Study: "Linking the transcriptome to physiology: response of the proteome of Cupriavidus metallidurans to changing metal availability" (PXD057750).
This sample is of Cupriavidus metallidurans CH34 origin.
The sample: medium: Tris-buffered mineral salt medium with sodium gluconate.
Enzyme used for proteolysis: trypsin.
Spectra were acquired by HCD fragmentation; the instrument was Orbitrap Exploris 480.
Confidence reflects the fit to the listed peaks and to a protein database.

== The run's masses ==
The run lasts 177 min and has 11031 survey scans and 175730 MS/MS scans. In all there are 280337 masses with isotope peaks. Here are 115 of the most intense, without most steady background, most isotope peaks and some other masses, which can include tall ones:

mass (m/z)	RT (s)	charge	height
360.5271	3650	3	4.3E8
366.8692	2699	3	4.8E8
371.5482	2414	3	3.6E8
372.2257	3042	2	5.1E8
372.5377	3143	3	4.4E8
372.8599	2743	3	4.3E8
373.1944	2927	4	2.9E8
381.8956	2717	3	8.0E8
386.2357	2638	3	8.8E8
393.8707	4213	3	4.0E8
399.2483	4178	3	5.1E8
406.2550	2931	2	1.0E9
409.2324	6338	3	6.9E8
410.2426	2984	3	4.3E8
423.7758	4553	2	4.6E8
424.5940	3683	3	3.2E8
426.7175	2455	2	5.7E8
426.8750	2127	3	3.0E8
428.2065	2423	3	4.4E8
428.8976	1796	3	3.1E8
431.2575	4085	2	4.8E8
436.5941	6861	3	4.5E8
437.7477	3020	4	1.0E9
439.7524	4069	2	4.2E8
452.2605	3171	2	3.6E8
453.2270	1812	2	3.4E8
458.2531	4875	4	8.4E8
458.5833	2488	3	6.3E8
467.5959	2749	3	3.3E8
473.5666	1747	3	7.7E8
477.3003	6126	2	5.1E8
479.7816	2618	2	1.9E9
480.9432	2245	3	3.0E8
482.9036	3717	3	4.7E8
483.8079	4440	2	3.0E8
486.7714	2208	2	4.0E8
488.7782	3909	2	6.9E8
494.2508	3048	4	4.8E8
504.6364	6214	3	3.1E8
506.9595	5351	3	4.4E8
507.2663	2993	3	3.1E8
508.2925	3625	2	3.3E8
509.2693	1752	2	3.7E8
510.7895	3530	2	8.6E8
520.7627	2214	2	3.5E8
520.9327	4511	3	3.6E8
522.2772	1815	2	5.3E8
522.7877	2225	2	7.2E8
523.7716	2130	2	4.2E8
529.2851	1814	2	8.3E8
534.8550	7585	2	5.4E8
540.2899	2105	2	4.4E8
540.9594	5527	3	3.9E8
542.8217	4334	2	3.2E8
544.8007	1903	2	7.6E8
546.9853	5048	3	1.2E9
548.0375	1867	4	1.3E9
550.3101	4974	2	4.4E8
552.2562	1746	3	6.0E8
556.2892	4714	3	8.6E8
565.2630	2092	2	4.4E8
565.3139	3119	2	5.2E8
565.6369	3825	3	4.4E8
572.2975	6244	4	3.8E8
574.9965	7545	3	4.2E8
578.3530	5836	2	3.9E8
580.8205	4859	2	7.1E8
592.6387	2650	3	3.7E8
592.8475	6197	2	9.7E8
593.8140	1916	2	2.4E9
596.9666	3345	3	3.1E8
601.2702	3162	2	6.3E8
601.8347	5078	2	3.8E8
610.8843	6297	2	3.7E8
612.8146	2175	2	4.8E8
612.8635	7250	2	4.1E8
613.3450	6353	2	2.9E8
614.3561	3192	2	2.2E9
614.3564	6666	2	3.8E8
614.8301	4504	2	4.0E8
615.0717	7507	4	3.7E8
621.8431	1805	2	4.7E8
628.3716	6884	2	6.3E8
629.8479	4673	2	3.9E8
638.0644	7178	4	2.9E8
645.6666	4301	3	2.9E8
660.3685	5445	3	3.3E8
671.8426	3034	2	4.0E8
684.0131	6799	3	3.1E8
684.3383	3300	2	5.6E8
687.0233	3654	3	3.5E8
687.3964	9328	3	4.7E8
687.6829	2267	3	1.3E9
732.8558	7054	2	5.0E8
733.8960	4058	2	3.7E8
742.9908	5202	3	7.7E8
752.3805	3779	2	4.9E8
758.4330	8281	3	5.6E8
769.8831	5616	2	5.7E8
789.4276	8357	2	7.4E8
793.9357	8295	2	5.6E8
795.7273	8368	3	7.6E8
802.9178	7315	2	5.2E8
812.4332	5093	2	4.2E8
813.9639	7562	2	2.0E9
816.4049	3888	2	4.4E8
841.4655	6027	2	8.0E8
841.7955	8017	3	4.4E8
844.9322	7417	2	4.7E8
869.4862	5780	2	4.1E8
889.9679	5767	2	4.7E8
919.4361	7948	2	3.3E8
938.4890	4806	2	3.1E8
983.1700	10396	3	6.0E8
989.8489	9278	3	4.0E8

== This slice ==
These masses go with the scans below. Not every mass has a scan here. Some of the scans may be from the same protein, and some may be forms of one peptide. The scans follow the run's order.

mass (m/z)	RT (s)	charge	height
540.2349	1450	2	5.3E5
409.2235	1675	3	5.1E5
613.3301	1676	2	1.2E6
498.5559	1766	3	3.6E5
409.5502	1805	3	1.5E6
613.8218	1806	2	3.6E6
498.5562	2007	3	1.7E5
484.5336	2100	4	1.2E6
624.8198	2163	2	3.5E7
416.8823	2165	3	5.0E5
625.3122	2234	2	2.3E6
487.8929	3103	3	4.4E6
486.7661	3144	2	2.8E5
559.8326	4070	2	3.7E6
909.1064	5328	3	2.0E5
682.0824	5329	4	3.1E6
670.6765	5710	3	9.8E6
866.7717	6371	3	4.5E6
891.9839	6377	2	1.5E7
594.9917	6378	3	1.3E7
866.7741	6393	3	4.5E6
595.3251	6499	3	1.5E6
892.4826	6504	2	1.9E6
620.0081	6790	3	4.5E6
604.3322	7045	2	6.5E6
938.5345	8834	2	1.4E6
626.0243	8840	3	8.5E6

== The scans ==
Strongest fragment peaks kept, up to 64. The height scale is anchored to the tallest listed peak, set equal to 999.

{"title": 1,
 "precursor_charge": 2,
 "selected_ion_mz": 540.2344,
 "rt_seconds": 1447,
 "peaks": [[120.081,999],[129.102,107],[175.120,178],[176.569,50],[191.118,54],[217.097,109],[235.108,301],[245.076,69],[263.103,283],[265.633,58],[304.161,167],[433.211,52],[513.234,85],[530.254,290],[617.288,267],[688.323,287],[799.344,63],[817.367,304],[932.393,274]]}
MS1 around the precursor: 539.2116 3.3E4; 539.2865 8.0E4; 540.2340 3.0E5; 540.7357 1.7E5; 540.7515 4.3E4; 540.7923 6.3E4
Annotation: 120.081 [imm. F] | 175.120 [y1] | 235.108 [a2] | 245.076 [int. DE] | 263.103 [b2] | 265.633 [y4++] | 304.161 [y2] | 513.234 [y4-NH3] | 530.254 [y4] | 617.288 [y5] | 688.323 [y6] | 817.367 [y7] | 932.393 [y8]
First choice: FDEASPEER [0.99]
Source protein: Acyl-CoA dehydrogenase (Rmet_0945, Q1LPU5)

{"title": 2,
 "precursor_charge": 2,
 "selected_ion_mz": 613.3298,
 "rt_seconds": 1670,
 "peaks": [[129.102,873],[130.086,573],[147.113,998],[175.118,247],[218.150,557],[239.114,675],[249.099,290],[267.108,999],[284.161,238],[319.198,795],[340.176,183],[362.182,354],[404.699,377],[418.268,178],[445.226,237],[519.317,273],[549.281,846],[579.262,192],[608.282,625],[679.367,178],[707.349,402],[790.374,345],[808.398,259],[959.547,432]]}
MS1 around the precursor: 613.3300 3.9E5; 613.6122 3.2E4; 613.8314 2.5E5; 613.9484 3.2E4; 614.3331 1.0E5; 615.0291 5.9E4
Annotation: 129.102 [y1-H2O] | 130.086 [y1-NH3] | 147.113 [y1] | 218.150 [y2] | 239.114 [a2] | 249.099 [b2-H2O] | 267.108 [b2] | 319.198 [y3] | 362.182 [b3-H2O] | 404.699 [b7++] | 418.268 [y4] | 445.226 [b8-H2O++] | 519.317 [y5] | 608.282 [b5] | 707.349 [b6] | 790.374 [b7-H2O] | 808.398 [b7] | 959.547 [y9]
First choice: HELNNVTVTAK [0.99]
Source protein: Acyl-CoA dehydrogenase (Rmet_0945, Q1LPU5)

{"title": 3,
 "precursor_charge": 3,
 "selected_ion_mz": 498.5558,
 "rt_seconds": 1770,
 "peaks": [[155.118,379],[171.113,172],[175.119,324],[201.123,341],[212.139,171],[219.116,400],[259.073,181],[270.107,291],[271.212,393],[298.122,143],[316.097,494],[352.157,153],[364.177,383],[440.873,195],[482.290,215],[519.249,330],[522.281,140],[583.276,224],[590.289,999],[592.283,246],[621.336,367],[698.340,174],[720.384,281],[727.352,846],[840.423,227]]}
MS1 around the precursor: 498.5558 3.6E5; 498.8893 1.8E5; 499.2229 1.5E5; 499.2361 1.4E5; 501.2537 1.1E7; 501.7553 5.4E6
Annotation: 175.119 [y1] | 364.177 [y6++] | 519.249 [y4] | 590.289 [y5] | 727.352 [y6] | 840.423 [y7]
First choice: MVEM[Oxidation]M[Oxidation]IHAEQSR [0.40]; alternatively M[Oxidation]VEM[Oxidation]MIHAEQSR [0.25]; alternatively M[Oxidation]VEMM[Oxidation]IHAEQSR [0.25]
Source protein: Acyl-CoA dehydrogenase (Rmet_0945, Q1LPU5)

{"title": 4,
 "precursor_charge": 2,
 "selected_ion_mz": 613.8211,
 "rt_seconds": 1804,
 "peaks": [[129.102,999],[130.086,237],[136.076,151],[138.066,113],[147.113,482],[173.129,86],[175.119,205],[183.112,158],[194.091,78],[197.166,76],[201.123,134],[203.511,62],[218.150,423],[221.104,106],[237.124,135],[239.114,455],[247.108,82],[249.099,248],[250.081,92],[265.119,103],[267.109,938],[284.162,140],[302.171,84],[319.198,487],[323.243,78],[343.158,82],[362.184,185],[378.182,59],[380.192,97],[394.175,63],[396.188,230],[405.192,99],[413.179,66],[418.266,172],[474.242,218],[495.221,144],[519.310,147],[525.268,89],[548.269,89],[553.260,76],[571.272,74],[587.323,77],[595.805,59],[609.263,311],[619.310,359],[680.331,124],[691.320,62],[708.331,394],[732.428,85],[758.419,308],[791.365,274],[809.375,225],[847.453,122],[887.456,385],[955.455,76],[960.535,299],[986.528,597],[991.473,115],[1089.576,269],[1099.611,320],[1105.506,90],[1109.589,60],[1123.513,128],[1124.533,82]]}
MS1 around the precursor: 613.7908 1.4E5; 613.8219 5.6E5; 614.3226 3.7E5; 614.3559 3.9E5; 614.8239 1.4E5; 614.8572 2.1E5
Relative to scan 2, this peptide measures about 0.98 Da heavier. Shared peaks include scan 2's b2, y1, y2, y3, y4 and y5. Moved by the same mass, divided by the ion's charge: that scan's b5 to 609.263, b6 to 708.331, b7 to 809.375, b7++ to 405.192, y9 to 960.535.
Annotation: 129.102 [y1-H2O] | 130.086 [y1-NH3] | 147.113 [y1] | 201.123 [y2-NH3] | 218.150 [y2] | 239.114 [a2] | 249.099 [b2-H2O] | 267.109 [b2] | 302.171 [y3-NH3] | 319.198 [y3] | 343.158 [int. LN[Deamidated]N] | 362.184 [b3-H2O] | 380.192 [b3] | 396.188 [b7-H2O++] | 405.192 [b7++] | 418.266 [y4] | 495.221 [b4] | 519.310 [y5] | 609.263 [b5] | 680.331 [a6] | 708.331 [b6] | 732.428 [y7] | 791.365 [b7-H2O] | 809.375 [b7] | 847.453 [y8] | 960.535 [y9] | 1089.576 [y10]
First choice: HELN[Deamidated]NVTVTAK [0.98]
Source protein: Acyl-CoA dehydrogenase (Rmet_0945, Q1LPU5)

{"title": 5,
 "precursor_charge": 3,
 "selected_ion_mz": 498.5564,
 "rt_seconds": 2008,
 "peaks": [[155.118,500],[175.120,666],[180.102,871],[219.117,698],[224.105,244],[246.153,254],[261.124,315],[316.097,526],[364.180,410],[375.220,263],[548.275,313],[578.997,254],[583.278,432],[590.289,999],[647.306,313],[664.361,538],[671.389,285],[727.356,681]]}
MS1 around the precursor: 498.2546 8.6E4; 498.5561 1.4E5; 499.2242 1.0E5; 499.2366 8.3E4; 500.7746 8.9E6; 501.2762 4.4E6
Annotation: 175.120 [y1] | 364.180 [y6++] | 590.289 [y5] | 727.356 [y6]
First choice: MVEM[Oxidation]M[Oxidation]IHAEQSR [0.50]; alternatively M[Oxidation]VEM[Oxidation]MIHAEQSR [0.20]; alternatively M[Oxidation]VEMM[Oxidation]IHAEQSR [0.15]
Source protein: Acyl-CoA dehydrogenase (Rmet_0945, Q1LPU5)

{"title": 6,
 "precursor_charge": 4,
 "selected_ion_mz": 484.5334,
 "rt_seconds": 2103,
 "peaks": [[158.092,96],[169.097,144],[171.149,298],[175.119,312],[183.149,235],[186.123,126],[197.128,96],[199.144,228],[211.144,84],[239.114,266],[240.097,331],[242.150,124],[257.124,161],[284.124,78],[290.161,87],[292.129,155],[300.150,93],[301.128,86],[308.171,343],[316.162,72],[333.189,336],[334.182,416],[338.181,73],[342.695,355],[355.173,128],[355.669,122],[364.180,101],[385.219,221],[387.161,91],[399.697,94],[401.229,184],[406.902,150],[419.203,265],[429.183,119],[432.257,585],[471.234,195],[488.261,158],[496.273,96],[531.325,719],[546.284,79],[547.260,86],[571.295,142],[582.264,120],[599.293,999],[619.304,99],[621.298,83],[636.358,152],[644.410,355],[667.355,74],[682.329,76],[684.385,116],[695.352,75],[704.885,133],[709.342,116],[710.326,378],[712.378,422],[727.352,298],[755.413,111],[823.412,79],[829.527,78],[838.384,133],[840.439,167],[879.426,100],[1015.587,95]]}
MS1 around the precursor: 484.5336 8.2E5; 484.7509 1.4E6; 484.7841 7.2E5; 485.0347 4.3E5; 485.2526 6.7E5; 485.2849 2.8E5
Annotation: 158.092 [y1-NH3] | 175.119 [y1] | 211.144 [b2-NH3] | 257.124 [int. GAQ] | 316.162 [y3-NH3] | 333.189 [y3] | 338.181 [int. VTH] | 432.257 [y4] | 531.325 [y5] | 636.358 [y12++] | 644.410 [y6] | 704.885 [y13++] | 755.413 [y14++] | 829.527 [y7] | 1015.587 [y9]
First choice: KVVVTHGAQADK[Carbamidomethyl]LVVSAR [0.90]
Source protein: Acyl-CoA dehydrogenase (Rmet_0945, Q1LPU5)

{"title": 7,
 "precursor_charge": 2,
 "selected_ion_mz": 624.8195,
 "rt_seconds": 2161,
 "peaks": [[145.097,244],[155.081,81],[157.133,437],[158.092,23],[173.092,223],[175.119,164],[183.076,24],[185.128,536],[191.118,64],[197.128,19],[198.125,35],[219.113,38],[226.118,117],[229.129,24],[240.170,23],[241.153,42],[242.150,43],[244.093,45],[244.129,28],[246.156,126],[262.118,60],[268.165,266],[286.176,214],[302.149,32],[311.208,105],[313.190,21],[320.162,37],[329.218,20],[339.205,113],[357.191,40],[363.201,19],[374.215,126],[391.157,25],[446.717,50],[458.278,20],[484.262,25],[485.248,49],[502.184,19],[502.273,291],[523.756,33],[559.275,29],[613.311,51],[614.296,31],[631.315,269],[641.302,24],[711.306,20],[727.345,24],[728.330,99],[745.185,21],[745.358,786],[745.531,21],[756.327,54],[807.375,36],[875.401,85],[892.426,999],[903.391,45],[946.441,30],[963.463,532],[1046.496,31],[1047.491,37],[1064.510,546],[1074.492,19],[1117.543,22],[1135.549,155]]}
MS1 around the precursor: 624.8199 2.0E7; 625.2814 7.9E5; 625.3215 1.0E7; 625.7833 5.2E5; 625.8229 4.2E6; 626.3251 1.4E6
Annotation: 145.097 [int. AT-CO] | 155.081 [int. AT-H2O] | 157.133 [a2] | 158.092 [y1-NH3] | 173.092 [int. AT] | 175.119 [y1] | 185.128 [b2] | 191.118 [int. AF-CO] | 219.113 [int. AF] | 226.118 [int. ATA-H2O] | 229.129 [y2-NH3] | 244.093 [int. NE] | 244.129 [int. ATA] | 246.156 [y2] | 262.118 [int. FN] | 268.165 [b3-H2O] | 286.176 [b3] | 302.149 [int. TAF-H2O] | 320.162 [int. TAF] | 339.205 [b4-H2O] | 357.191 [y3-NH3] | 374.215 [y3] | 446.717 [y7++] | 484.262 [y4-H2O] | 485.248 [y4-NH3] | 502.273 [y4] | 523.756 [y9-H2O++] | 559.275 [y10-H2O++] | 613.311 [y5-H2O] | 631.315 [y5] | 727.345 [y6-H2O] | 728.330 [y6-NH3] | 745.358 [y6] | 875.401 [y7-NH3] | 892.426 [y7] | 946.441 [y8-NH3] | 963.463 [y8] | 1046.496 [y9-H2O] | 1047.491 [y9-NH3] | 1064.510 [y9] | 1117.543 [y10-H2O] | 1135.549 [y10]
First choice: LATAFNEQQAR [0.99]
Source protein: Acyl-CoA dehydrogenase (Rmet_0945, Q1LPU5)

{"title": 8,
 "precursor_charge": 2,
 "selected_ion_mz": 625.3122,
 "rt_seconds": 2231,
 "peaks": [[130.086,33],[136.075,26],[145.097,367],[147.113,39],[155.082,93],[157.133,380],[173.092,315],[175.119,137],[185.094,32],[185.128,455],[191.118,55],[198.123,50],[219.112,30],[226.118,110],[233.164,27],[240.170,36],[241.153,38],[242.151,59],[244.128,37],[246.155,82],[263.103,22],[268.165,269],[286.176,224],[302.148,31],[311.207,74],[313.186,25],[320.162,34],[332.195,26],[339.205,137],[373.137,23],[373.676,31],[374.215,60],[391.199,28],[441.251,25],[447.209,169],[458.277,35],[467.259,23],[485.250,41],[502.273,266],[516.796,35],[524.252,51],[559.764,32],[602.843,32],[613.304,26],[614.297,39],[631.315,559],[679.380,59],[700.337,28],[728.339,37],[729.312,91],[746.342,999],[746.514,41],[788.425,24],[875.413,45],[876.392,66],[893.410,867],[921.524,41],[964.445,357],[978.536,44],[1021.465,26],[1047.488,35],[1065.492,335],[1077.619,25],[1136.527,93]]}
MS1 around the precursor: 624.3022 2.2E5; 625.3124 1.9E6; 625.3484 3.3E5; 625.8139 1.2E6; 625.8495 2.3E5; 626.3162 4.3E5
Relative to scan 7, this peptide measures about 0.99 Da heavier. Recurring here: scan 7's b2, b3, y1, y2, y3, y4 and y5. Moved by the same mass, divided by the ion's charge: scan 7's y6 to 746.342, y7 to 893.410, y7++ to 447.209, y8 to 964.445, y9 to 1065.492.
Annotation: 145.097 [int. AT-CO] | 155.082 [int. AT-H2O] | 157.133 [a2] | 173.092 [int. AT] | 175.119 [y1] | 185.128 [b2] | 191.118 [int. AF-CO] | 219.112 [int. AF] | 226.118 [int. ATA-H2O] | 244.128 [int. ATA] | 246.155 [y2] | 263.103 [int. FN[Deamidated]] | 268.165 [b3-H2O] | 286.176 [b3] | 302.148 [int. TAF-H2O] | 320.162 [int. TAF] | 339.205 [b4-H2O] | 373.137 [int. N[Deamidated]EQ] | 373.676 [y6++] | 374.215 [y3] | 391.199 [int. ATAF] | 447.209 [y7++] | 485.250 [y4-NH3] | 502.273 [y4] | 559.764 [y10-H2O++] | 613.304 [y5-H2O] | 631.315 [y5] | 729.312 [y6-NH3] | 746.342 [y6] | 876.392 [y7-NH3] | 893.410 [y7] | 964.445 [y8] | 1047.488 [y9-H2O] | 1065.492 [y9] | 1136.527 [y10]
First choice: LATAFN[Deamidated]EQQAR [0.99]
Source protein: Acyl-CoA dehydrogenase (Rmet_0945, Q1LPU5)

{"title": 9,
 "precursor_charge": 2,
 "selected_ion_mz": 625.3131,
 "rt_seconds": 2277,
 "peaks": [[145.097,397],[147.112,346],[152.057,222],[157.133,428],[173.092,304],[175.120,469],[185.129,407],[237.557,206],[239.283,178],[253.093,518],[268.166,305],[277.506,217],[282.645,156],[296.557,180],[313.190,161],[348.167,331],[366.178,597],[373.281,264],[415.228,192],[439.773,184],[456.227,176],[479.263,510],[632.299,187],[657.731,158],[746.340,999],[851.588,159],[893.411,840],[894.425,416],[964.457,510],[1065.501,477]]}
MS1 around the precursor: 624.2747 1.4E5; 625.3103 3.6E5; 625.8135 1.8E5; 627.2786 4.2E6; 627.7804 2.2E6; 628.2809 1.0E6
Annotation: 145.097 [int. AT-CO] | 157.133 [a2] | 173.092 [int. AT] | 175.120 [y1] | 185.129 [b2] | 268.166 [b3-H2O] | 632.299 [y5] | 746.340 [y6] | 893.411 [y7] | 964.457 [y8] | 1065.501 [y9]
First choice: LATAFNEQ[Deamidated]QAR [0.45]; alternatively LATAFNEQQ[Deamidated]AR [0.45]; alternatively LATAFN[Deamidated]EQQAR [0.05]
Source protein: Acyl-CoA dehydrogenase (Rmet_0945, Q1LPU5)

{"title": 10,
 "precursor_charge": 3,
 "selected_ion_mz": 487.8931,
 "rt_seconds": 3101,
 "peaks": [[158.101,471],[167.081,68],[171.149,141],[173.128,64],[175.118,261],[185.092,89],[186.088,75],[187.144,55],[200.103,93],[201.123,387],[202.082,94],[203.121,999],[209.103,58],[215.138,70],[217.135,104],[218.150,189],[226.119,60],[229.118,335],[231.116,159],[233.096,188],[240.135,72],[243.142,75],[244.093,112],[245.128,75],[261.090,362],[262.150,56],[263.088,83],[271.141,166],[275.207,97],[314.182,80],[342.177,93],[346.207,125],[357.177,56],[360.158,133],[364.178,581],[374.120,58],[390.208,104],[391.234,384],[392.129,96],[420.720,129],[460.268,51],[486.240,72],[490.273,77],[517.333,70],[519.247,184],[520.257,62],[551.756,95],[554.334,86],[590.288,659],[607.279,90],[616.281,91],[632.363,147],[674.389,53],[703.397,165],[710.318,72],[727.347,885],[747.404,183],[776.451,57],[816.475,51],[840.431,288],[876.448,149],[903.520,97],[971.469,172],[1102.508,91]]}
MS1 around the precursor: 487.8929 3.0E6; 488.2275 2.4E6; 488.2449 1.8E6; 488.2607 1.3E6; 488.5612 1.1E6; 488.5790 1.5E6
Annotation: 175.118 [y1] | 201.123 [int. VE-CO] | 203.121 [a2] | 209.103 [int. HA] | 229.118 [int. VE] | 231.116 [b2] | 233.096 [int. EM-CO] | 261.090 [int. EM] | 262.150 [y2] | 263.088 [int. MM] | 360.158 [b3] | 364.178 [y6++] | 374.120 [int. EMM-H2O] | 390.208 [y3] | 392.129 [int. EMM] | 420.720 [y7++] | 486.240 [y8++] | 519.247 [y4] | 551.756 [y9++] | 590.288 [y5] | 607.279 [y10-H2O++] | 616.281 [y10++] | 710.318 [y6-NH3] | 727.347 [y6] | 840.431 [y7] | 971.469 [y8] | 1102.508 [y9]
First choice: MVEMMIHAEQSR [0.99]
Source protein: Acyl-CoA dehydrogenase (Rmet_0945, Q1LPU5)

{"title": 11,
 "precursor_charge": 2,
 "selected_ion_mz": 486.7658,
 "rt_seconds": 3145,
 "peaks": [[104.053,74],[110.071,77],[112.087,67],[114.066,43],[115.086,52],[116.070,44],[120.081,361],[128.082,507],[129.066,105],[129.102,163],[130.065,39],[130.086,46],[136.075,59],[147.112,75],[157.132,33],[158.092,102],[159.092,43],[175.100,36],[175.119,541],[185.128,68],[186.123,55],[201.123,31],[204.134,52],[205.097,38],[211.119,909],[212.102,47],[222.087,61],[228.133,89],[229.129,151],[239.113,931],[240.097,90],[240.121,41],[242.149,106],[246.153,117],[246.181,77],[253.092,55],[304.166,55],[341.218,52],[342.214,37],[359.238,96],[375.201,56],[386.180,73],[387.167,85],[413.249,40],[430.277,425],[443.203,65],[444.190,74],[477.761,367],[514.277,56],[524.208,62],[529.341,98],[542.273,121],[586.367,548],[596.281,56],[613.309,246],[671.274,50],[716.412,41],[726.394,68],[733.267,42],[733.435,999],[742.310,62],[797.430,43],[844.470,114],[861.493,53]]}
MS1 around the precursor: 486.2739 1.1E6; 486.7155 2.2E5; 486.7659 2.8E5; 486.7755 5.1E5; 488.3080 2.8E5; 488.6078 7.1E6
Annotation: 112.087 [imm. R-NH3] | 120.081 [imm. F] | 157.132 [int. AI-CO] | 158.092 [y1-NH3] | 175.119 [y1] | 185.128 [int. AI] | 205.097 [int. FG] | 212.102 [a2] | 222.087 [b2-H2O] | 228.133 [int. GVA] | 229.129 [y2-NH3] | 240.097 [b2] | 246.153 [y2] | 304.166 [int. FGV] | 341.218 [int. GVAI] | 342.214 [y3-NH3] | 359.238 [y3] | 375.201 [int. FGVA] | 387.167 [b3] | 413.249 [y4-NH3] | 430.277 [y4] | 444.190 [b4] | 477.761 [precursor-H2O++] | 529.341 [y5] | 586.367 [y6] | 596.281 [b6-H2O] | 716.412 [y7-NH3] | 733.435 [y7] | 844.470 [y8-NH3] | 861.493 [y8]
First choice: [Gln->pyro-Glu]-QQFGVAIAR [0.99]
Source protein: Acyl-CoA dehydrogenase (Rmet_0945, Q1LPU5)

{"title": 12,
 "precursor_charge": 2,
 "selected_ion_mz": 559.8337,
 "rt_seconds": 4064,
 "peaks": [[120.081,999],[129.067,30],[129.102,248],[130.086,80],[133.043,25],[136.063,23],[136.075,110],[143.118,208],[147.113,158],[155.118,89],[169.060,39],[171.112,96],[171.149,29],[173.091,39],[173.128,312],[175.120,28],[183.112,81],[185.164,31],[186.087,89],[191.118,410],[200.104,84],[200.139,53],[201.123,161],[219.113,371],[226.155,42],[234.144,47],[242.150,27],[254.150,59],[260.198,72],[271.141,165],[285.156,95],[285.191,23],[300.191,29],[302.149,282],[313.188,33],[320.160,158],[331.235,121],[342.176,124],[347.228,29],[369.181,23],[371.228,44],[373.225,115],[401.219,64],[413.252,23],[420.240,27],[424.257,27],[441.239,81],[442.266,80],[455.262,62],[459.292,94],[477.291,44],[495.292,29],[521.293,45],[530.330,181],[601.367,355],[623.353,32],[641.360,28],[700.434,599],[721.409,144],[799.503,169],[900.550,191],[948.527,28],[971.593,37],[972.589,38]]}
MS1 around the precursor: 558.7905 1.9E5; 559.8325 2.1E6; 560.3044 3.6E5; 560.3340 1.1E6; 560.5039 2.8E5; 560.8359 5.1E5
Annotation: 120.081 [imm. F] | 129.102 [y1-H2O] | 130.086 [y1-NH3] | 143.118 [int. VA-CO] | 147.113 [y1] | 171.112 [int. VA] | 173.091 [int. AT] | 173.128 [int. TV-CO] | 183.112 [int. TV-H2O] | 191.118 [a2] | 200.104 [int. AQ] | 201.123 [int. TV] | 219.113 [b2] | 242.150 [int. VAA] | 260.198 [y2] | 271.141 [int. AAQ] | 300.191 [int. TVV] | 302.149 [b3-H2O] | 313.188 [int. QAL] | 320.160 [b3] | 331.235 [y3] | 342.176 [int. AAQA] | 371.228 [int. ATVV] | 401.219 [b4-H2O] | 442.266 [y4-NH3] | 459.292 [y4] | 477.291 [y10-H2O++] | 530.330 [y5] | 601.367 [y6] | 700.434 [y7] | 799.503 [y8] | 900.550 [y9] | 971.593 [y10] | 972.589 [y10 isotope]
First choice: FATVVAAQALK [0.99]
Source protein: Acyl-CoA dehydrogenase (Rmet_0945, Q1LPU5)

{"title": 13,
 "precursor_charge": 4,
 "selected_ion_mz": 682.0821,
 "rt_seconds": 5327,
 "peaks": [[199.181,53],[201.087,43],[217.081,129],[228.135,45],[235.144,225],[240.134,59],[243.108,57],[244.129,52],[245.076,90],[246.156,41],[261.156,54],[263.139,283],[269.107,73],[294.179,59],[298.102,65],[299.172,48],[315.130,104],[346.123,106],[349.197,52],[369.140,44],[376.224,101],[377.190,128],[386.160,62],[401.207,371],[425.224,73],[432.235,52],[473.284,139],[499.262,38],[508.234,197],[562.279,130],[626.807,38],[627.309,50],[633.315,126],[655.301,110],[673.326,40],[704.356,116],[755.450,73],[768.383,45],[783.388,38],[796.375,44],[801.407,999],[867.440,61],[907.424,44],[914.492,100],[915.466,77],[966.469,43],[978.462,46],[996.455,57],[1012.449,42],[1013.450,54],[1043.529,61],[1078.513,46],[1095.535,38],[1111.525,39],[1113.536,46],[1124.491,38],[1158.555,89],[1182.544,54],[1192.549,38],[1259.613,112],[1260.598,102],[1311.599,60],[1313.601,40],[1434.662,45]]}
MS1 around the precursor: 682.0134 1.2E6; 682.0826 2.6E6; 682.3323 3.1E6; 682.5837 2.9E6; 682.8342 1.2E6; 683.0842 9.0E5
Annotation: 240.134 [int. PAA] | 244.129 [b3] | 294.179 [y2] | 299.172 [int. AVQ] | 315.130 [int. GQE] | 346.123 [int. TDE] | 401.207 [y7++] | 425.224 [y3] | 508.234 [int. PAAHM] | 562.279 [y4] | 633.315 [y5] | 655.301 [int. PAAHMF] | 704.356 [y6] | 801.407 [y7] | 907.424 [y17++] | 914.492 [y8] | 1043.529 [y9] | 1158.555 [y10] | 1259.613 [y11]
First choice: SVGQEAVQIHGGM[Oxidation]GVTDELPAAHMFK [0.90]
Source protein: Acyl-CoA dehydrogenase (Rmet_0945, Q1LPU5)

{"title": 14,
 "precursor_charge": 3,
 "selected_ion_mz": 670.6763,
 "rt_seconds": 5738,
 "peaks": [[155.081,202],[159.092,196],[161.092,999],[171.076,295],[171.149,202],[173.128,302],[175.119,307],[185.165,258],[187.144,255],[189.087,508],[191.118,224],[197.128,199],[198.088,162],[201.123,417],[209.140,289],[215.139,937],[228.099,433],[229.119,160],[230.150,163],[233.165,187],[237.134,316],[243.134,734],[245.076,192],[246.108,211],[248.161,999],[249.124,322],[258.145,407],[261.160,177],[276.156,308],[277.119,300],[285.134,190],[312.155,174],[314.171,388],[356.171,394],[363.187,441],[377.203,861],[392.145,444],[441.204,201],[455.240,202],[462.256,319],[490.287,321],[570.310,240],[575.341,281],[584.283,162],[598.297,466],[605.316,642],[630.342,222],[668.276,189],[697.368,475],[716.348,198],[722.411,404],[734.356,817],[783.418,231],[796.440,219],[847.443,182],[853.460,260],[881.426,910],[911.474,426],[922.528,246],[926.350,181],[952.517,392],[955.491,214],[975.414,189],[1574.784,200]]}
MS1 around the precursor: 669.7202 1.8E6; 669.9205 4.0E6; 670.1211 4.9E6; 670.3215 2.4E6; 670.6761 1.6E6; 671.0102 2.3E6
Annotation: 161.092 [a2] | 171.076 [b2-H2O] | 189.087 [b2] | 228.099 [b3-H2O] | 230.150 [y2-H2O] | 246.108 [b3] | 248.161 [y2] | 258.145 [int. GIS] | 363.187 [y3] | 462.256 [y4] | 575.341 [y5] | 722.411 [y6] | 783.418 [y14++] | 847.443 [y15++] | 911.474 [y17++] | 922.528 [y8] | 975.414 [b10]
First choice: TSGAQSDRDGISLFLVDTK [0.99]
Source protein: Acyl-CoA dehydrogenase (Rmet_0945, Q1LPU5)

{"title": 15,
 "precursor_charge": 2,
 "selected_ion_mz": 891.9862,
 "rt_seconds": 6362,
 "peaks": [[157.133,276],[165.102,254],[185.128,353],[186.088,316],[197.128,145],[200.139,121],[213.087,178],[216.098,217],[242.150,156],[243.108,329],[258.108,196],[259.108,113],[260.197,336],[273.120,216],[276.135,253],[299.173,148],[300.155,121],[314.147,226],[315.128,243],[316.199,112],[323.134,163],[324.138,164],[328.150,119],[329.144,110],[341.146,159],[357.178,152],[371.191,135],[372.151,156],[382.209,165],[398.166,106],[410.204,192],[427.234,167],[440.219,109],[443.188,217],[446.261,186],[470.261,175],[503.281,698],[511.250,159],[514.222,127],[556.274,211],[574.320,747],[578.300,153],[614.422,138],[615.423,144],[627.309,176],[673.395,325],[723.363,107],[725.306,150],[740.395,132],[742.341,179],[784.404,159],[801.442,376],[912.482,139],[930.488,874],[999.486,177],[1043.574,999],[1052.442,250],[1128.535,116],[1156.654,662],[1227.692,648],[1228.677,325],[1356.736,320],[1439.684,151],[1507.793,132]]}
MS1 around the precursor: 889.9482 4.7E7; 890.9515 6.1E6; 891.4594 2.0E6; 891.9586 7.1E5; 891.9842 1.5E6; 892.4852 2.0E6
Annotation: 157.133 [a2] | 185.128 [b2] | 186.088 [int. GQ] | 242.150 [b3] | 243.108 [int. GGQ] | 258.108 [int. QE] | 260.197 [y2] | 299.173 [b4] | 300.155 [int. GEL] | 314.147 [int. AGGQ] | 315.128 [int. GQE] | 329.144 [int. QEA] | 357.178 [int. EQV] | 371.191 [int. LEQ] | 372.151 [int. GGQE] | 410.204 [b5-NH3] | 427.234 [b5] | 446.261 [y4] | 470.261 [int. LEQV] | 503.281 [y5] | 556.274 [b6] | 574.320 [y6] | 627.309 [b7] | 673.395 [y7] | 723.363 [b8-NH3] | 740.395 [b8] | 801.442 [y8] | 912.482 [y9-H2O] | 930.488 [y9] | 1043.574 [y10] | 1156.654 [y11] | 1227.692 [y12] | 1356.736 [y13]
First choice: LAGGQEALLEQVAGGELK [0.99]
Source protein: Acyl-CoA dehydrogenase (Rmet_0945, Q1LPU5)

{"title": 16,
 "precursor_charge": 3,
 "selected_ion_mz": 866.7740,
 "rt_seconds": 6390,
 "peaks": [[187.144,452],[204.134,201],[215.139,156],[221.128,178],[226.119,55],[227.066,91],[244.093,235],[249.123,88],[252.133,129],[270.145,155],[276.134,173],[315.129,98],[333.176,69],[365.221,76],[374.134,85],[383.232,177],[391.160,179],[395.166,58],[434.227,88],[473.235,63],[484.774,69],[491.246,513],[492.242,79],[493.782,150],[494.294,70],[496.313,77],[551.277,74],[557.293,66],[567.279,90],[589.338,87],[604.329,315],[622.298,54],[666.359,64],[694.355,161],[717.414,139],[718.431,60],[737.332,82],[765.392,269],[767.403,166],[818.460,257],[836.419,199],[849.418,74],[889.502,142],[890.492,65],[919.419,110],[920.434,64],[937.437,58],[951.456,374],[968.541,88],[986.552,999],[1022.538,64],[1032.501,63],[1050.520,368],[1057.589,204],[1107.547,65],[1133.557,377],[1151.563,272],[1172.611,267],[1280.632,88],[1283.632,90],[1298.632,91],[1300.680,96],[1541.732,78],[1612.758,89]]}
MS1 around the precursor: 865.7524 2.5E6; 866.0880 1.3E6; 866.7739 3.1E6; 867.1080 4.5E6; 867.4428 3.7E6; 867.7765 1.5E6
Annotation: 187.144 [a2] | 204.134 [y2] | 215.139 [b2] | 221.128 [int. TF-CO] | 244.093 [int. QD] | 249.123 [int. TF] | 252.133 [int. PAT-H2O] | 270.145 [int. PAT] | 276.134 [int. FQ] | 315.129 [int. QDA] | 333.176 [y3] | 383.232 [int. PATL] | 391.160 [int. FQD] | 395.166 [int. HAAD] | 434.227 [y4] | 473.235 [y5-H2O] | 484.774 [y10-H2O++] | 491.246 [y5] | 493.782 [y10++] | 496.313 [int. PATLI] | 557.293 [b5] | 567.279 [b11-H2O++] | 604.329 [y6] | 666.359 [a6] | 694.355 [b6] | 717.414 [y7] | 765.392 [b7] | 818.460 [y8] | 836.419 [b8] | 889.502 [y9] | 951.456 [b9] | 968.541 [y10-H2O] | 986.552 [y10] | 1032.501 [b10-H2O] | 1050.520 [b10] | 1057.589 [y11] | 1133.557 [b22++] | 1151.563 [b11] | 1172.611 [y12] | 1280.632 [b12-H2O] | 1283.632 [y13-NH3] | 1298.632 [b12] | 1300.680 [y13] | 1541.732 [b14] | 1612.758 [b15]
First choice: TIDNLHAADVTFQDAPATLIGTEGK [0.99]
Source protein: Acyl-CoA dehydrogenase (Rmet_0945, Q1LPU5)

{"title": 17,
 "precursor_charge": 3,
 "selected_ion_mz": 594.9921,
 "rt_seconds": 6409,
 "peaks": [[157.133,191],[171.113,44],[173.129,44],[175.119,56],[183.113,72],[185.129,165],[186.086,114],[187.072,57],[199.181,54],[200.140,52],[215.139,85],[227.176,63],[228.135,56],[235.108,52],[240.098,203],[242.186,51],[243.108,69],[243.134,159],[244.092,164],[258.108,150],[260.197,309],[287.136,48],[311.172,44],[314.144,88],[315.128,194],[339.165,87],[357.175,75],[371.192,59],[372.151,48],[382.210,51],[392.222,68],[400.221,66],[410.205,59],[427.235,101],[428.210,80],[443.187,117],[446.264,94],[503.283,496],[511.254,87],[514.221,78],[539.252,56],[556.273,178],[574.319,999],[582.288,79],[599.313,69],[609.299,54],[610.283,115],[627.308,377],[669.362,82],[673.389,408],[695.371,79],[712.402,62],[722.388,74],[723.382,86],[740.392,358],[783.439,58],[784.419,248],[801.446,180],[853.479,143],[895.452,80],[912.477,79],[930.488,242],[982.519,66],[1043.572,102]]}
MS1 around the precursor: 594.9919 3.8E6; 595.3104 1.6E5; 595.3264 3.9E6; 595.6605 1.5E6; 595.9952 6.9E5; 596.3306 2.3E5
The same neutral mass as scan 15, in a different charge state. Recurring here: scan 15's y2, y4, y5, y6, y7, y8, y9 and y10.
Annotation: 157.133 [a2] | 171.113 [int. VA] | 185.129 [b2] | 186.086 [int. GQ] | 187.072 [int. GE] | 199.181 [int. LL-CO] | 200.140 [int. QV-CO] | 215.139 [int. LE-CO] | 227.176 [int. LL] | 228.135 [int. QV] | 240.098 [int. QE-H2O] | 242.186 [y2-H2O] | 243.108 [int. GGQ] | 243.134 [int. LE] | 244.092 [int. GGE] | 258.108 [int. QE] | 260.197 [y2] | 314.144 [int. AGGQ] | 315.128 [int. GQE] | 339.165 [int. EQV-H2O] | 357.175 [int. EQV] | 371.192 [int. LEQ] | 372.151 [int. GGQE] | 392.222 [y8-H2O++] | 410.205 [b5-NH3] | 427.235 [b5] | 446.264 [y4] | 503.283 [y5] | 556.273 [b6] | 574.319 [y6] | 599.313 [a7] | 609.299 [b7-H2O] | 610.283 [b7-NH3] | 627.308 [b7] | 673.389 [y7] | 712.402 [a8] | 722.388 [b8-H2O] | 740.392 [b8] | 783.439 [y8-H2O] | 784.419 [y8-NH3] | 801.446 [y8] | 853.479 [b9] | 912.477 [y9-H2O] | 930.488 [y9] | 982.519 [b10] | 1043.572 [y10]
First choice: LAGGQEALLEQVAGGELK [0.99]
Source protein: Acyl-CoA dehydrogenase (Rmet_0945, Q1LPU5)

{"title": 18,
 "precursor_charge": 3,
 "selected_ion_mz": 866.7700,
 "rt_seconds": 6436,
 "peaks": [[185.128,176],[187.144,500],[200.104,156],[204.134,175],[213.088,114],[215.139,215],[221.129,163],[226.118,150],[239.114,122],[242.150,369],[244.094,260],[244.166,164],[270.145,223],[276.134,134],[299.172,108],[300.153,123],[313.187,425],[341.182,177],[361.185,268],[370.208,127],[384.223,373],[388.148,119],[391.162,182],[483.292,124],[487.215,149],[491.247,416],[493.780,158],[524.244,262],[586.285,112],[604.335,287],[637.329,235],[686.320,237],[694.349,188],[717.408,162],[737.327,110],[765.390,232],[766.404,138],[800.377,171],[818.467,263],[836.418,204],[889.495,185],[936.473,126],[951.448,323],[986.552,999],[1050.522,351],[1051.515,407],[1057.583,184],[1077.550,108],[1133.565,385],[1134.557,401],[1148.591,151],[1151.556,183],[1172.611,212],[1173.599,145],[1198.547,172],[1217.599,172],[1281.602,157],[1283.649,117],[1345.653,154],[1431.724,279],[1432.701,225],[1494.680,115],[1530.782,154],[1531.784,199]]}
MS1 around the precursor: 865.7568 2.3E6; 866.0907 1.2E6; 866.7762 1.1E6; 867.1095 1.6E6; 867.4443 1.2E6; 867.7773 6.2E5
The same precursor as scan 16. The peaks in common include scan 16's y6, y7, y8, y9, y10, y10++, y11 and y12.
Annotation: 187.144 [a2] | 204.134 [y2] | 215.139 [b2] | 244.094 [int. QD] | 270.145 [int. PAT] | 276.134 [int. FQ] | 341.182 [int. APAT] | 391.162 [int. FQD] | 491.247 [y5] | 493.780 [y10++] | 604.335 [y6] | 694.349 [b6] | 717.408 [y7] | 765.390 [b7] | 818.467 [y8] | 836.418 [b8] | 889.495 [y9] | 951.448 [b9] | 986.552 [y10] | 1050.522 [b10] | 1057.583 [y11] | 1133.565 [b22++] | 1134.557 [b11-NH3] | 1151.556 [b11] | 1172.611 [y12] | 1217.599 [b24-H2O++] | 1281.602 [b12-NH3] | 1283.649 [y13-NH3] | 1530.782 [y15-H2O] | 1531.784 [y15-NH3]
First choice: TIDNLHAADVTFQDAPATLIGTEGK [0.99]
Source protein: Acyl-CoA dehydrogenase (Rmet_0945, Q1LPU5)
Likely also present: AVAFM[Oxidation]M[Oxidation]DDALLYGER (2+), giving 242.150 [b3] | 361.185 [y3] | 524.244 [y4] | 637.329 [y5] | 936.473 [y8] | 1198.547 [y10]

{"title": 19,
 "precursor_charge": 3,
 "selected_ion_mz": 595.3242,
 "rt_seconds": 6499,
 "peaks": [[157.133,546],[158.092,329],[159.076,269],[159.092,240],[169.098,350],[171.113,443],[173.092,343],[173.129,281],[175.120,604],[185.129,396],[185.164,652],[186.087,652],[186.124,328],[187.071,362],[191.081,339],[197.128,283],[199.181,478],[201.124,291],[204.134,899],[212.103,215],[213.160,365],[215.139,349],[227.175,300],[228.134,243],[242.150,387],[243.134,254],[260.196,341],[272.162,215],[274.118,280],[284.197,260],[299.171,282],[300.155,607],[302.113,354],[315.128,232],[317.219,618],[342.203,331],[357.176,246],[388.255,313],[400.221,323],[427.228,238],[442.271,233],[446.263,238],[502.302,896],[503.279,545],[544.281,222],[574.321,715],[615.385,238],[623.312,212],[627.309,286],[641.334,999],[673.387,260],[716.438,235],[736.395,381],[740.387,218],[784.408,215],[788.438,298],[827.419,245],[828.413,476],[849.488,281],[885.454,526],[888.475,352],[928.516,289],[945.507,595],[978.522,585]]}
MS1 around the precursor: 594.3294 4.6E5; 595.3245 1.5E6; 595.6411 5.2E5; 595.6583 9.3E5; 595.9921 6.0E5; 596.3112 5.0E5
Annotation: 157.133 [a2] | 185.129 [b2] | 242.150 [b3] | 260.196 [y2] | 299.171 [b4] | 427.228 [b5] | 446.263 [y4] | 503.279 [y5] | 574.321 [y6] | 627.309 [b7] | 673.387 [y7] | 740.387 [b8] | 784.408 [y8-NH3]
First choice: LAGGQEALLEQVAGGELK picked at isotope +1 [0.99]
Source protein: Acyl-CoA dehydrogenase (Rmet_0945, Q1LPU5)

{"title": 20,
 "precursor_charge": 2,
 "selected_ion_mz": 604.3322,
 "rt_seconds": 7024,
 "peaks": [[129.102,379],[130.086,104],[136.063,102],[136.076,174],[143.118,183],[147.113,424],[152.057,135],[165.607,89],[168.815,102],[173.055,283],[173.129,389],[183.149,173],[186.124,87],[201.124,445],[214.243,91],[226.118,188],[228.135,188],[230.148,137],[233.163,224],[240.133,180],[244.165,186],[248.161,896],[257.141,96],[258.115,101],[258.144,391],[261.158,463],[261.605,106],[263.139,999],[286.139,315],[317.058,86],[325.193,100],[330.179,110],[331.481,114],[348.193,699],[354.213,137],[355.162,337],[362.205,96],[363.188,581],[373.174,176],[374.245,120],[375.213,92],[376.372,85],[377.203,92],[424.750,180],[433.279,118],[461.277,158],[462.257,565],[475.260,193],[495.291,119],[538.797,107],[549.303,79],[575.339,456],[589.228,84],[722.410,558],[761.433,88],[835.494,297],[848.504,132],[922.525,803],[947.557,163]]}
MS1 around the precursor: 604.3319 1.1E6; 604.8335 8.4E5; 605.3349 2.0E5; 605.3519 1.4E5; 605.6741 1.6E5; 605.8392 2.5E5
Compared with scan 14, this peptide measures about 802.36 Da lighter. Shared peaks include that scan's y2, y3, y4, y5, y6 and y8. Shifted by that mass: scan 14's b10 to 173.055 (b2 here).
Annotation: 129.102 [y1-H2O] | 130.086 [y1-NH3] | 147.113 [y1] | 173.055 [b2] | 173.129 [int. IS-CO] | 201.124 [int. IS] | 230.148 [y2-H2O] | 233.163 [int. LF-CO] | 248.161 [y2] | 258.144 [a3] | 261.158 [int. LF] | 286.139 [b3] | 330.179 [int. SLF-H2O] | 348.193 [int. SLF] | 355.162 [b4-H2O] | 363.188 [y3] | 373.174 [b4] | 374.245 [int. LFL] | 461.277 [int. ISLF] | 462.257 [y4] | 475.260 [int. FLVD] | 575.339 [y5] | 722.410 [y6] | 835.494 [y7] | 922.525 [y8]
First choice: DGISLFLVDTK [0.99]
Source protein: Acyl-CoA dehydrogenase (Rmet_0945, Q1LPU5)

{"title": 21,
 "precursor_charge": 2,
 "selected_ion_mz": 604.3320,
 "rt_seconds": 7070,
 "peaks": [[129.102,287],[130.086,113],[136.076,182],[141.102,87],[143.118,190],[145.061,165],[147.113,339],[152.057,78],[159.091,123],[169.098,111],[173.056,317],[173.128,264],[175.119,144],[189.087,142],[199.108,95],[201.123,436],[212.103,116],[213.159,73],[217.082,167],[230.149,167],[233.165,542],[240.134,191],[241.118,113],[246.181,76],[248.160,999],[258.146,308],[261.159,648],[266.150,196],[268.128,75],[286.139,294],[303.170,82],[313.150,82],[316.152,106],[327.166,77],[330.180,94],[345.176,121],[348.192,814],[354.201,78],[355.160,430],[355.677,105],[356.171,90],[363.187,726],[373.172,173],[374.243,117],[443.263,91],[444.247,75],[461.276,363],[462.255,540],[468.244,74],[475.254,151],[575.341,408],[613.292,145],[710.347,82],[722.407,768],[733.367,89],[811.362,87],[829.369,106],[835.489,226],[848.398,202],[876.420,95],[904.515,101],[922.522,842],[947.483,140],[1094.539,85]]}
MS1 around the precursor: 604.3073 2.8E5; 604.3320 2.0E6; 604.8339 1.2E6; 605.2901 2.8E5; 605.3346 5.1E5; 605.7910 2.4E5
The same precursor as scan 20. The peaks in common include that scan's y1, y2, y3, y4, y5, y6, y7 and y8.
Annotation: 129.102 [y1-H2O] | 130.086 [y1-NH3] | 145.061 [a2] | 147.113 [y1] | 173.056 [b2] | 173.128 [int. IS-CO] | 189.087 [int. DT-CO] | 201.123 [int. IS] | 213.159 [int. LV] | 217.082 [int. DT] | 230.149 [y2-H2O] | 233.165 [int. LF-CO] | 248.160 [y2] | 258.146 [a3] | 261.159 [int. LF] | 268.128 [b3-H2O] | 286.139 [b3] | 316.152 [int. VDT] | 330.180 [int. SLF-H2O] | 345.176 [y3-H2O] | 348.192 [int. SLF] | 355.160 [b4-H2O] | 363.187 [y3] | 373.172 [b4] | 374.243 [int. LFL] | 444.247 [y4-H2O] | 461.276 [int. ISLF] | 462.255 [y4] | 468.244 [b5-H2O] | 475.254 [int. FLVD] | 575.341 [y5] | 722.407 [y6] | 835.489 [y7] | 904.515 [y8-H2O] | 922.522 [y8]
First choice: DGISLFLVDTK [0.99]
Source protein: Acyl-CoA dehydrogenase (Rmet_0945, Q1LPU5)

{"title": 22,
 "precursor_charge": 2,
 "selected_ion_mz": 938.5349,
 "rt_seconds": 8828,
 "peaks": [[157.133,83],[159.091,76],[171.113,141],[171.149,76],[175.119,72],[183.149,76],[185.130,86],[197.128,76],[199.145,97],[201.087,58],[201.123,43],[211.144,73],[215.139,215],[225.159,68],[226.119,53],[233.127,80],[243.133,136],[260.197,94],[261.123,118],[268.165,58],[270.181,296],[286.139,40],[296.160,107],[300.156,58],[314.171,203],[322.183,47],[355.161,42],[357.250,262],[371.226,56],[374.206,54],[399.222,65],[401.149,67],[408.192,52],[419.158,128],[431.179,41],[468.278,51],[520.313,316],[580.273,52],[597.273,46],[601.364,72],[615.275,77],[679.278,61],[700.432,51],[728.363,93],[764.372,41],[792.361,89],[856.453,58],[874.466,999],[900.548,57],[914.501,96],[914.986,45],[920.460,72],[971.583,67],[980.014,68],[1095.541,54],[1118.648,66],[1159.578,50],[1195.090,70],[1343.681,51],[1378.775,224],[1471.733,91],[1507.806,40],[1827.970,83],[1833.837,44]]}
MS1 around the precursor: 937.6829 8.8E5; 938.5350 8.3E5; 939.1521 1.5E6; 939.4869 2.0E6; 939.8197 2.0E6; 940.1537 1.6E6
Relative to scan 12, the neutral mass is about 757.40 Da heavier. Shared peaks include scan 12's y2, y6, y7, y9 and y10.
Annotation: 171.113 [b2] | 260.197 [y2] | 270.181 [b3] | 601.364 [y6] | 700.432 [y7] | 900.548 [y9] | 971.583 [y10] | 1118.648 [y11] | 1378.775 [y13] | 1507.806 [y14]
First choice: GLVVEPYFATVVAAQALK [0.99]
Source protein: Acyl-CoA dehydrogenase (Rmet_0945, Q1LPU5)

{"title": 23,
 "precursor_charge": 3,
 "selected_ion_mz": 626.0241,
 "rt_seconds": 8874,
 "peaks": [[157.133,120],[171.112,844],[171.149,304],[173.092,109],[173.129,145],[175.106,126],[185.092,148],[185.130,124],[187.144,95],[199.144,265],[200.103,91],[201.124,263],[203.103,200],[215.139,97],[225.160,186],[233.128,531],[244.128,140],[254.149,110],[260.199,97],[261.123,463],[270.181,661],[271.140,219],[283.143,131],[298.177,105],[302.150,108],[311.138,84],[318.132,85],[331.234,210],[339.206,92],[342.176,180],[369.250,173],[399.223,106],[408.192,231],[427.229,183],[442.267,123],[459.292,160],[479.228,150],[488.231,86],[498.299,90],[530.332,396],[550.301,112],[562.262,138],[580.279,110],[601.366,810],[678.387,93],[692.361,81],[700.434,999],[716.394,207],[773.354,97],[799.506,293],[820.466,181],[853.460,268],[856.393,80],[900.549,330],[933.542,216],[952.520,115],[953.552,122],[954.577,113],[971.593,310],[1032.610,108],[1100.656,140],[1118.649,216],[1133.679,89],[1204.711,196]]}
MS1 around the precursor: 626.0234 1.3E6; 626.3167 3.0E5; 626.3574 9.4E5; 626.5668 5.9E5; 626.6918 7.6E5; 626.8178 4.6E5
The same neutral mass as scan 22, at another charge. Shared peaks include that scan's b2, b3, y2, y6, y7, y9, y10 and y11.
Annotation: 157.133 [int. AL-CO] | 171.112 [b2] | 171.149 [int. VV-CO] | 173.092 [int. AT] | 173.129 [int. TV-CO] | 185.130 [int. AL] | 199.144 [int. VV] | 200.103 [int. AQ] | 201.124 [int. TV] | 233.128 [int. PY-CO] | 260.199 [y2] | 261.123 [int. PY] | 270.181 [b3] | 271.140 [int. AAQ] | 283.143 [int. YF-CO] | 311.138 [int. YF] | 331.234 [y3] | 342.176 [int. AAQA] | 369.250 [b4] | 408.192 [int. PYF] | 442.267 [y4-NH3] | 459.292 [y4] | 479.228 [int. PYFA] | 530.332 [y5] | 580.279 [int. PYFAT] | 601.366 [y6] | 700.434 [y7] | 799.506 [y8] | 900.549 [y9] | 971.593 [y10] | 1100.656 [y11-H2O] | 1118.649 [y11]
First choice: GLVVEPYFATVVAAQALK [0.99]
Source protein: Acyl-CoA dehydrogenase (Rmet_0945, Q1LPU5)

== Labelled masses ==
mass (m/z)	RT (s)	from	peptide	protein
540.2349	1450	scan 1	FDEASPEER	Acyl-CoA dehydrogenase (Q1LPU5)
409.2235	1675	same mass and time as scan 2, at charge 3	HELNNVTVTAK	Acyl-CoA dehydrogenase (Q1LPU5)
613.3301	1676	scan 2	HELNNVTVTAK	Acyl-CoA dehydrogenase (Q1LPU5)
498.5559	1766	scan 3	MVEM[Oxidation]M[Oxidation]IHAEQSR (site uncertain)	Acyl-CoA dehydrogenase (Q1LPU5)
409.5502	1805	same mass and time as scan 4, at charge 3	HELN[Deamidated]NVTVTAK	Acyl-CoA dehydrogenase (Q1LPU5)
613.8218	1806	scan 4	HELN[Deamidated]NVTVTAK	Acyl-CoA dehydrogenase (Q1LPU5)
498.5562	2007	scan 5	MVEM[Oxidation]M[Oxidation]IHAEQSR (site uncertain)	Acyl-CoA dehydrogenase (Q1LPU5)
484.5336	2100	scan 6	KVVVTHGAQADK[Carbamidomethyl]LVVSAR	Acyl-CoA dehydrogenase (Q1LPU5)
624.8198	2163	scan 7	LATAFNEQQAR	Acyl-CoA dehydrogenase (Q1LPU5)
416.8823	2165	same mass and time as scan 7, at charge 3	LATAFNEQQAR	Acyl-CoA dehydrogenase (Q1LPU5)
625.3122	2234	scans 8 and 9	LATAFN[Deamidated]EQQAR	Acyl-CoA dehydrogenase (Q1LPU5)
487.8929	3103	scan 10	MVEMMIHAEQSR	Acyl-CoA dehydrogenase (Q1LPU5)
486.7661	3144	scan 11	[Gln->pyro-Glu]-QQFGVAIAR	Acyl-CoA dehydrogenase (Q1LPU5)
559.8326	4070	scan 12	FATVVAAQALK	Acyl-CoA dehydrogenase (Q1LPU5)
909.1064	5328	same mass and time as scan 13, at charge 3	SVGQEAVQIHGGM[Oxidation]GVTDELPAAHMFK	Acyl-CoA dehydrogenase (Q1LPU5)
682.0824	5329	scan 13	SVGQEAVQIHGGM[Oxidation]GVTDELPAAHMFK	Acyl-CoA dehydrogenase (Q1LPU5)
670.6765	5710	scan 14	TSGAQSDRDGISLFLVDTK	Acyl-CoA dehydrogenase (Q1LPU5)
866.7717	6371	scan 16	TIDNLHAADVTFQDAPATLIGTEGK	Acyl-CoA dehydrogenase (Q1LPU5)
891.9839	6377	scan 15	LAGGQEALLEQVAGGELK	Acyl-CoA dehydrogenase (Q1LPU5)
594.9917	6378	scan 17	LAGGQEALLEQVAGGELK	Acyl-CoA dehydrogenase (Q1LPU5)
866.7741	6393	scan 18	TIDNLHAADVTFQDAPATLIGTEGK	Acyl-CoA dehydrogenase (Q1LPU5)
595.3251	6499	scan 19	LAGGQEALLEQVAGGELK picked at isotope +1	Acyl-CoA dehydrogenase (Q1LPU5)
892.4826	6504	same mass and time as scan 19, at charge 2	LAGGQEALLEQVAGGELK picked at isotope +1	Acyl-CoA dehydrogenase (Q1LPU5)
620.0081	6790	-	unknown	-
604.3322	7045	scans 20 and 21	DGISLFLVDTK	Acyl-CoA dehydrogenase (Q1LPU5)
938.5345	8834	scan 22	GLVVEPYFATVVAAQALK	Acyl-CoA dehydrogenase (Q1LPU5)
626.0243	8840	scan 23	GLVVEPYFATVVAAQALK	Acyl-CoA dehydrogenase (Q1LPU5)

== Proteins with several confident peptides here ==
- Scans 1, 2, 3, 4, 5, 6, 7, 8, 9, 10, 11, 12, 13, 14, 15, 16, 17, 18, 19, 20, 21, 22 and 23: 13 peptides of Acyl-CoA dehydrogenase (Rmet_0945, Q1LPU5). These scans cover residues 81-138, 146-182, 193-217, 256-264, 272-283, 293-301 and 318-343 of its 372 residues.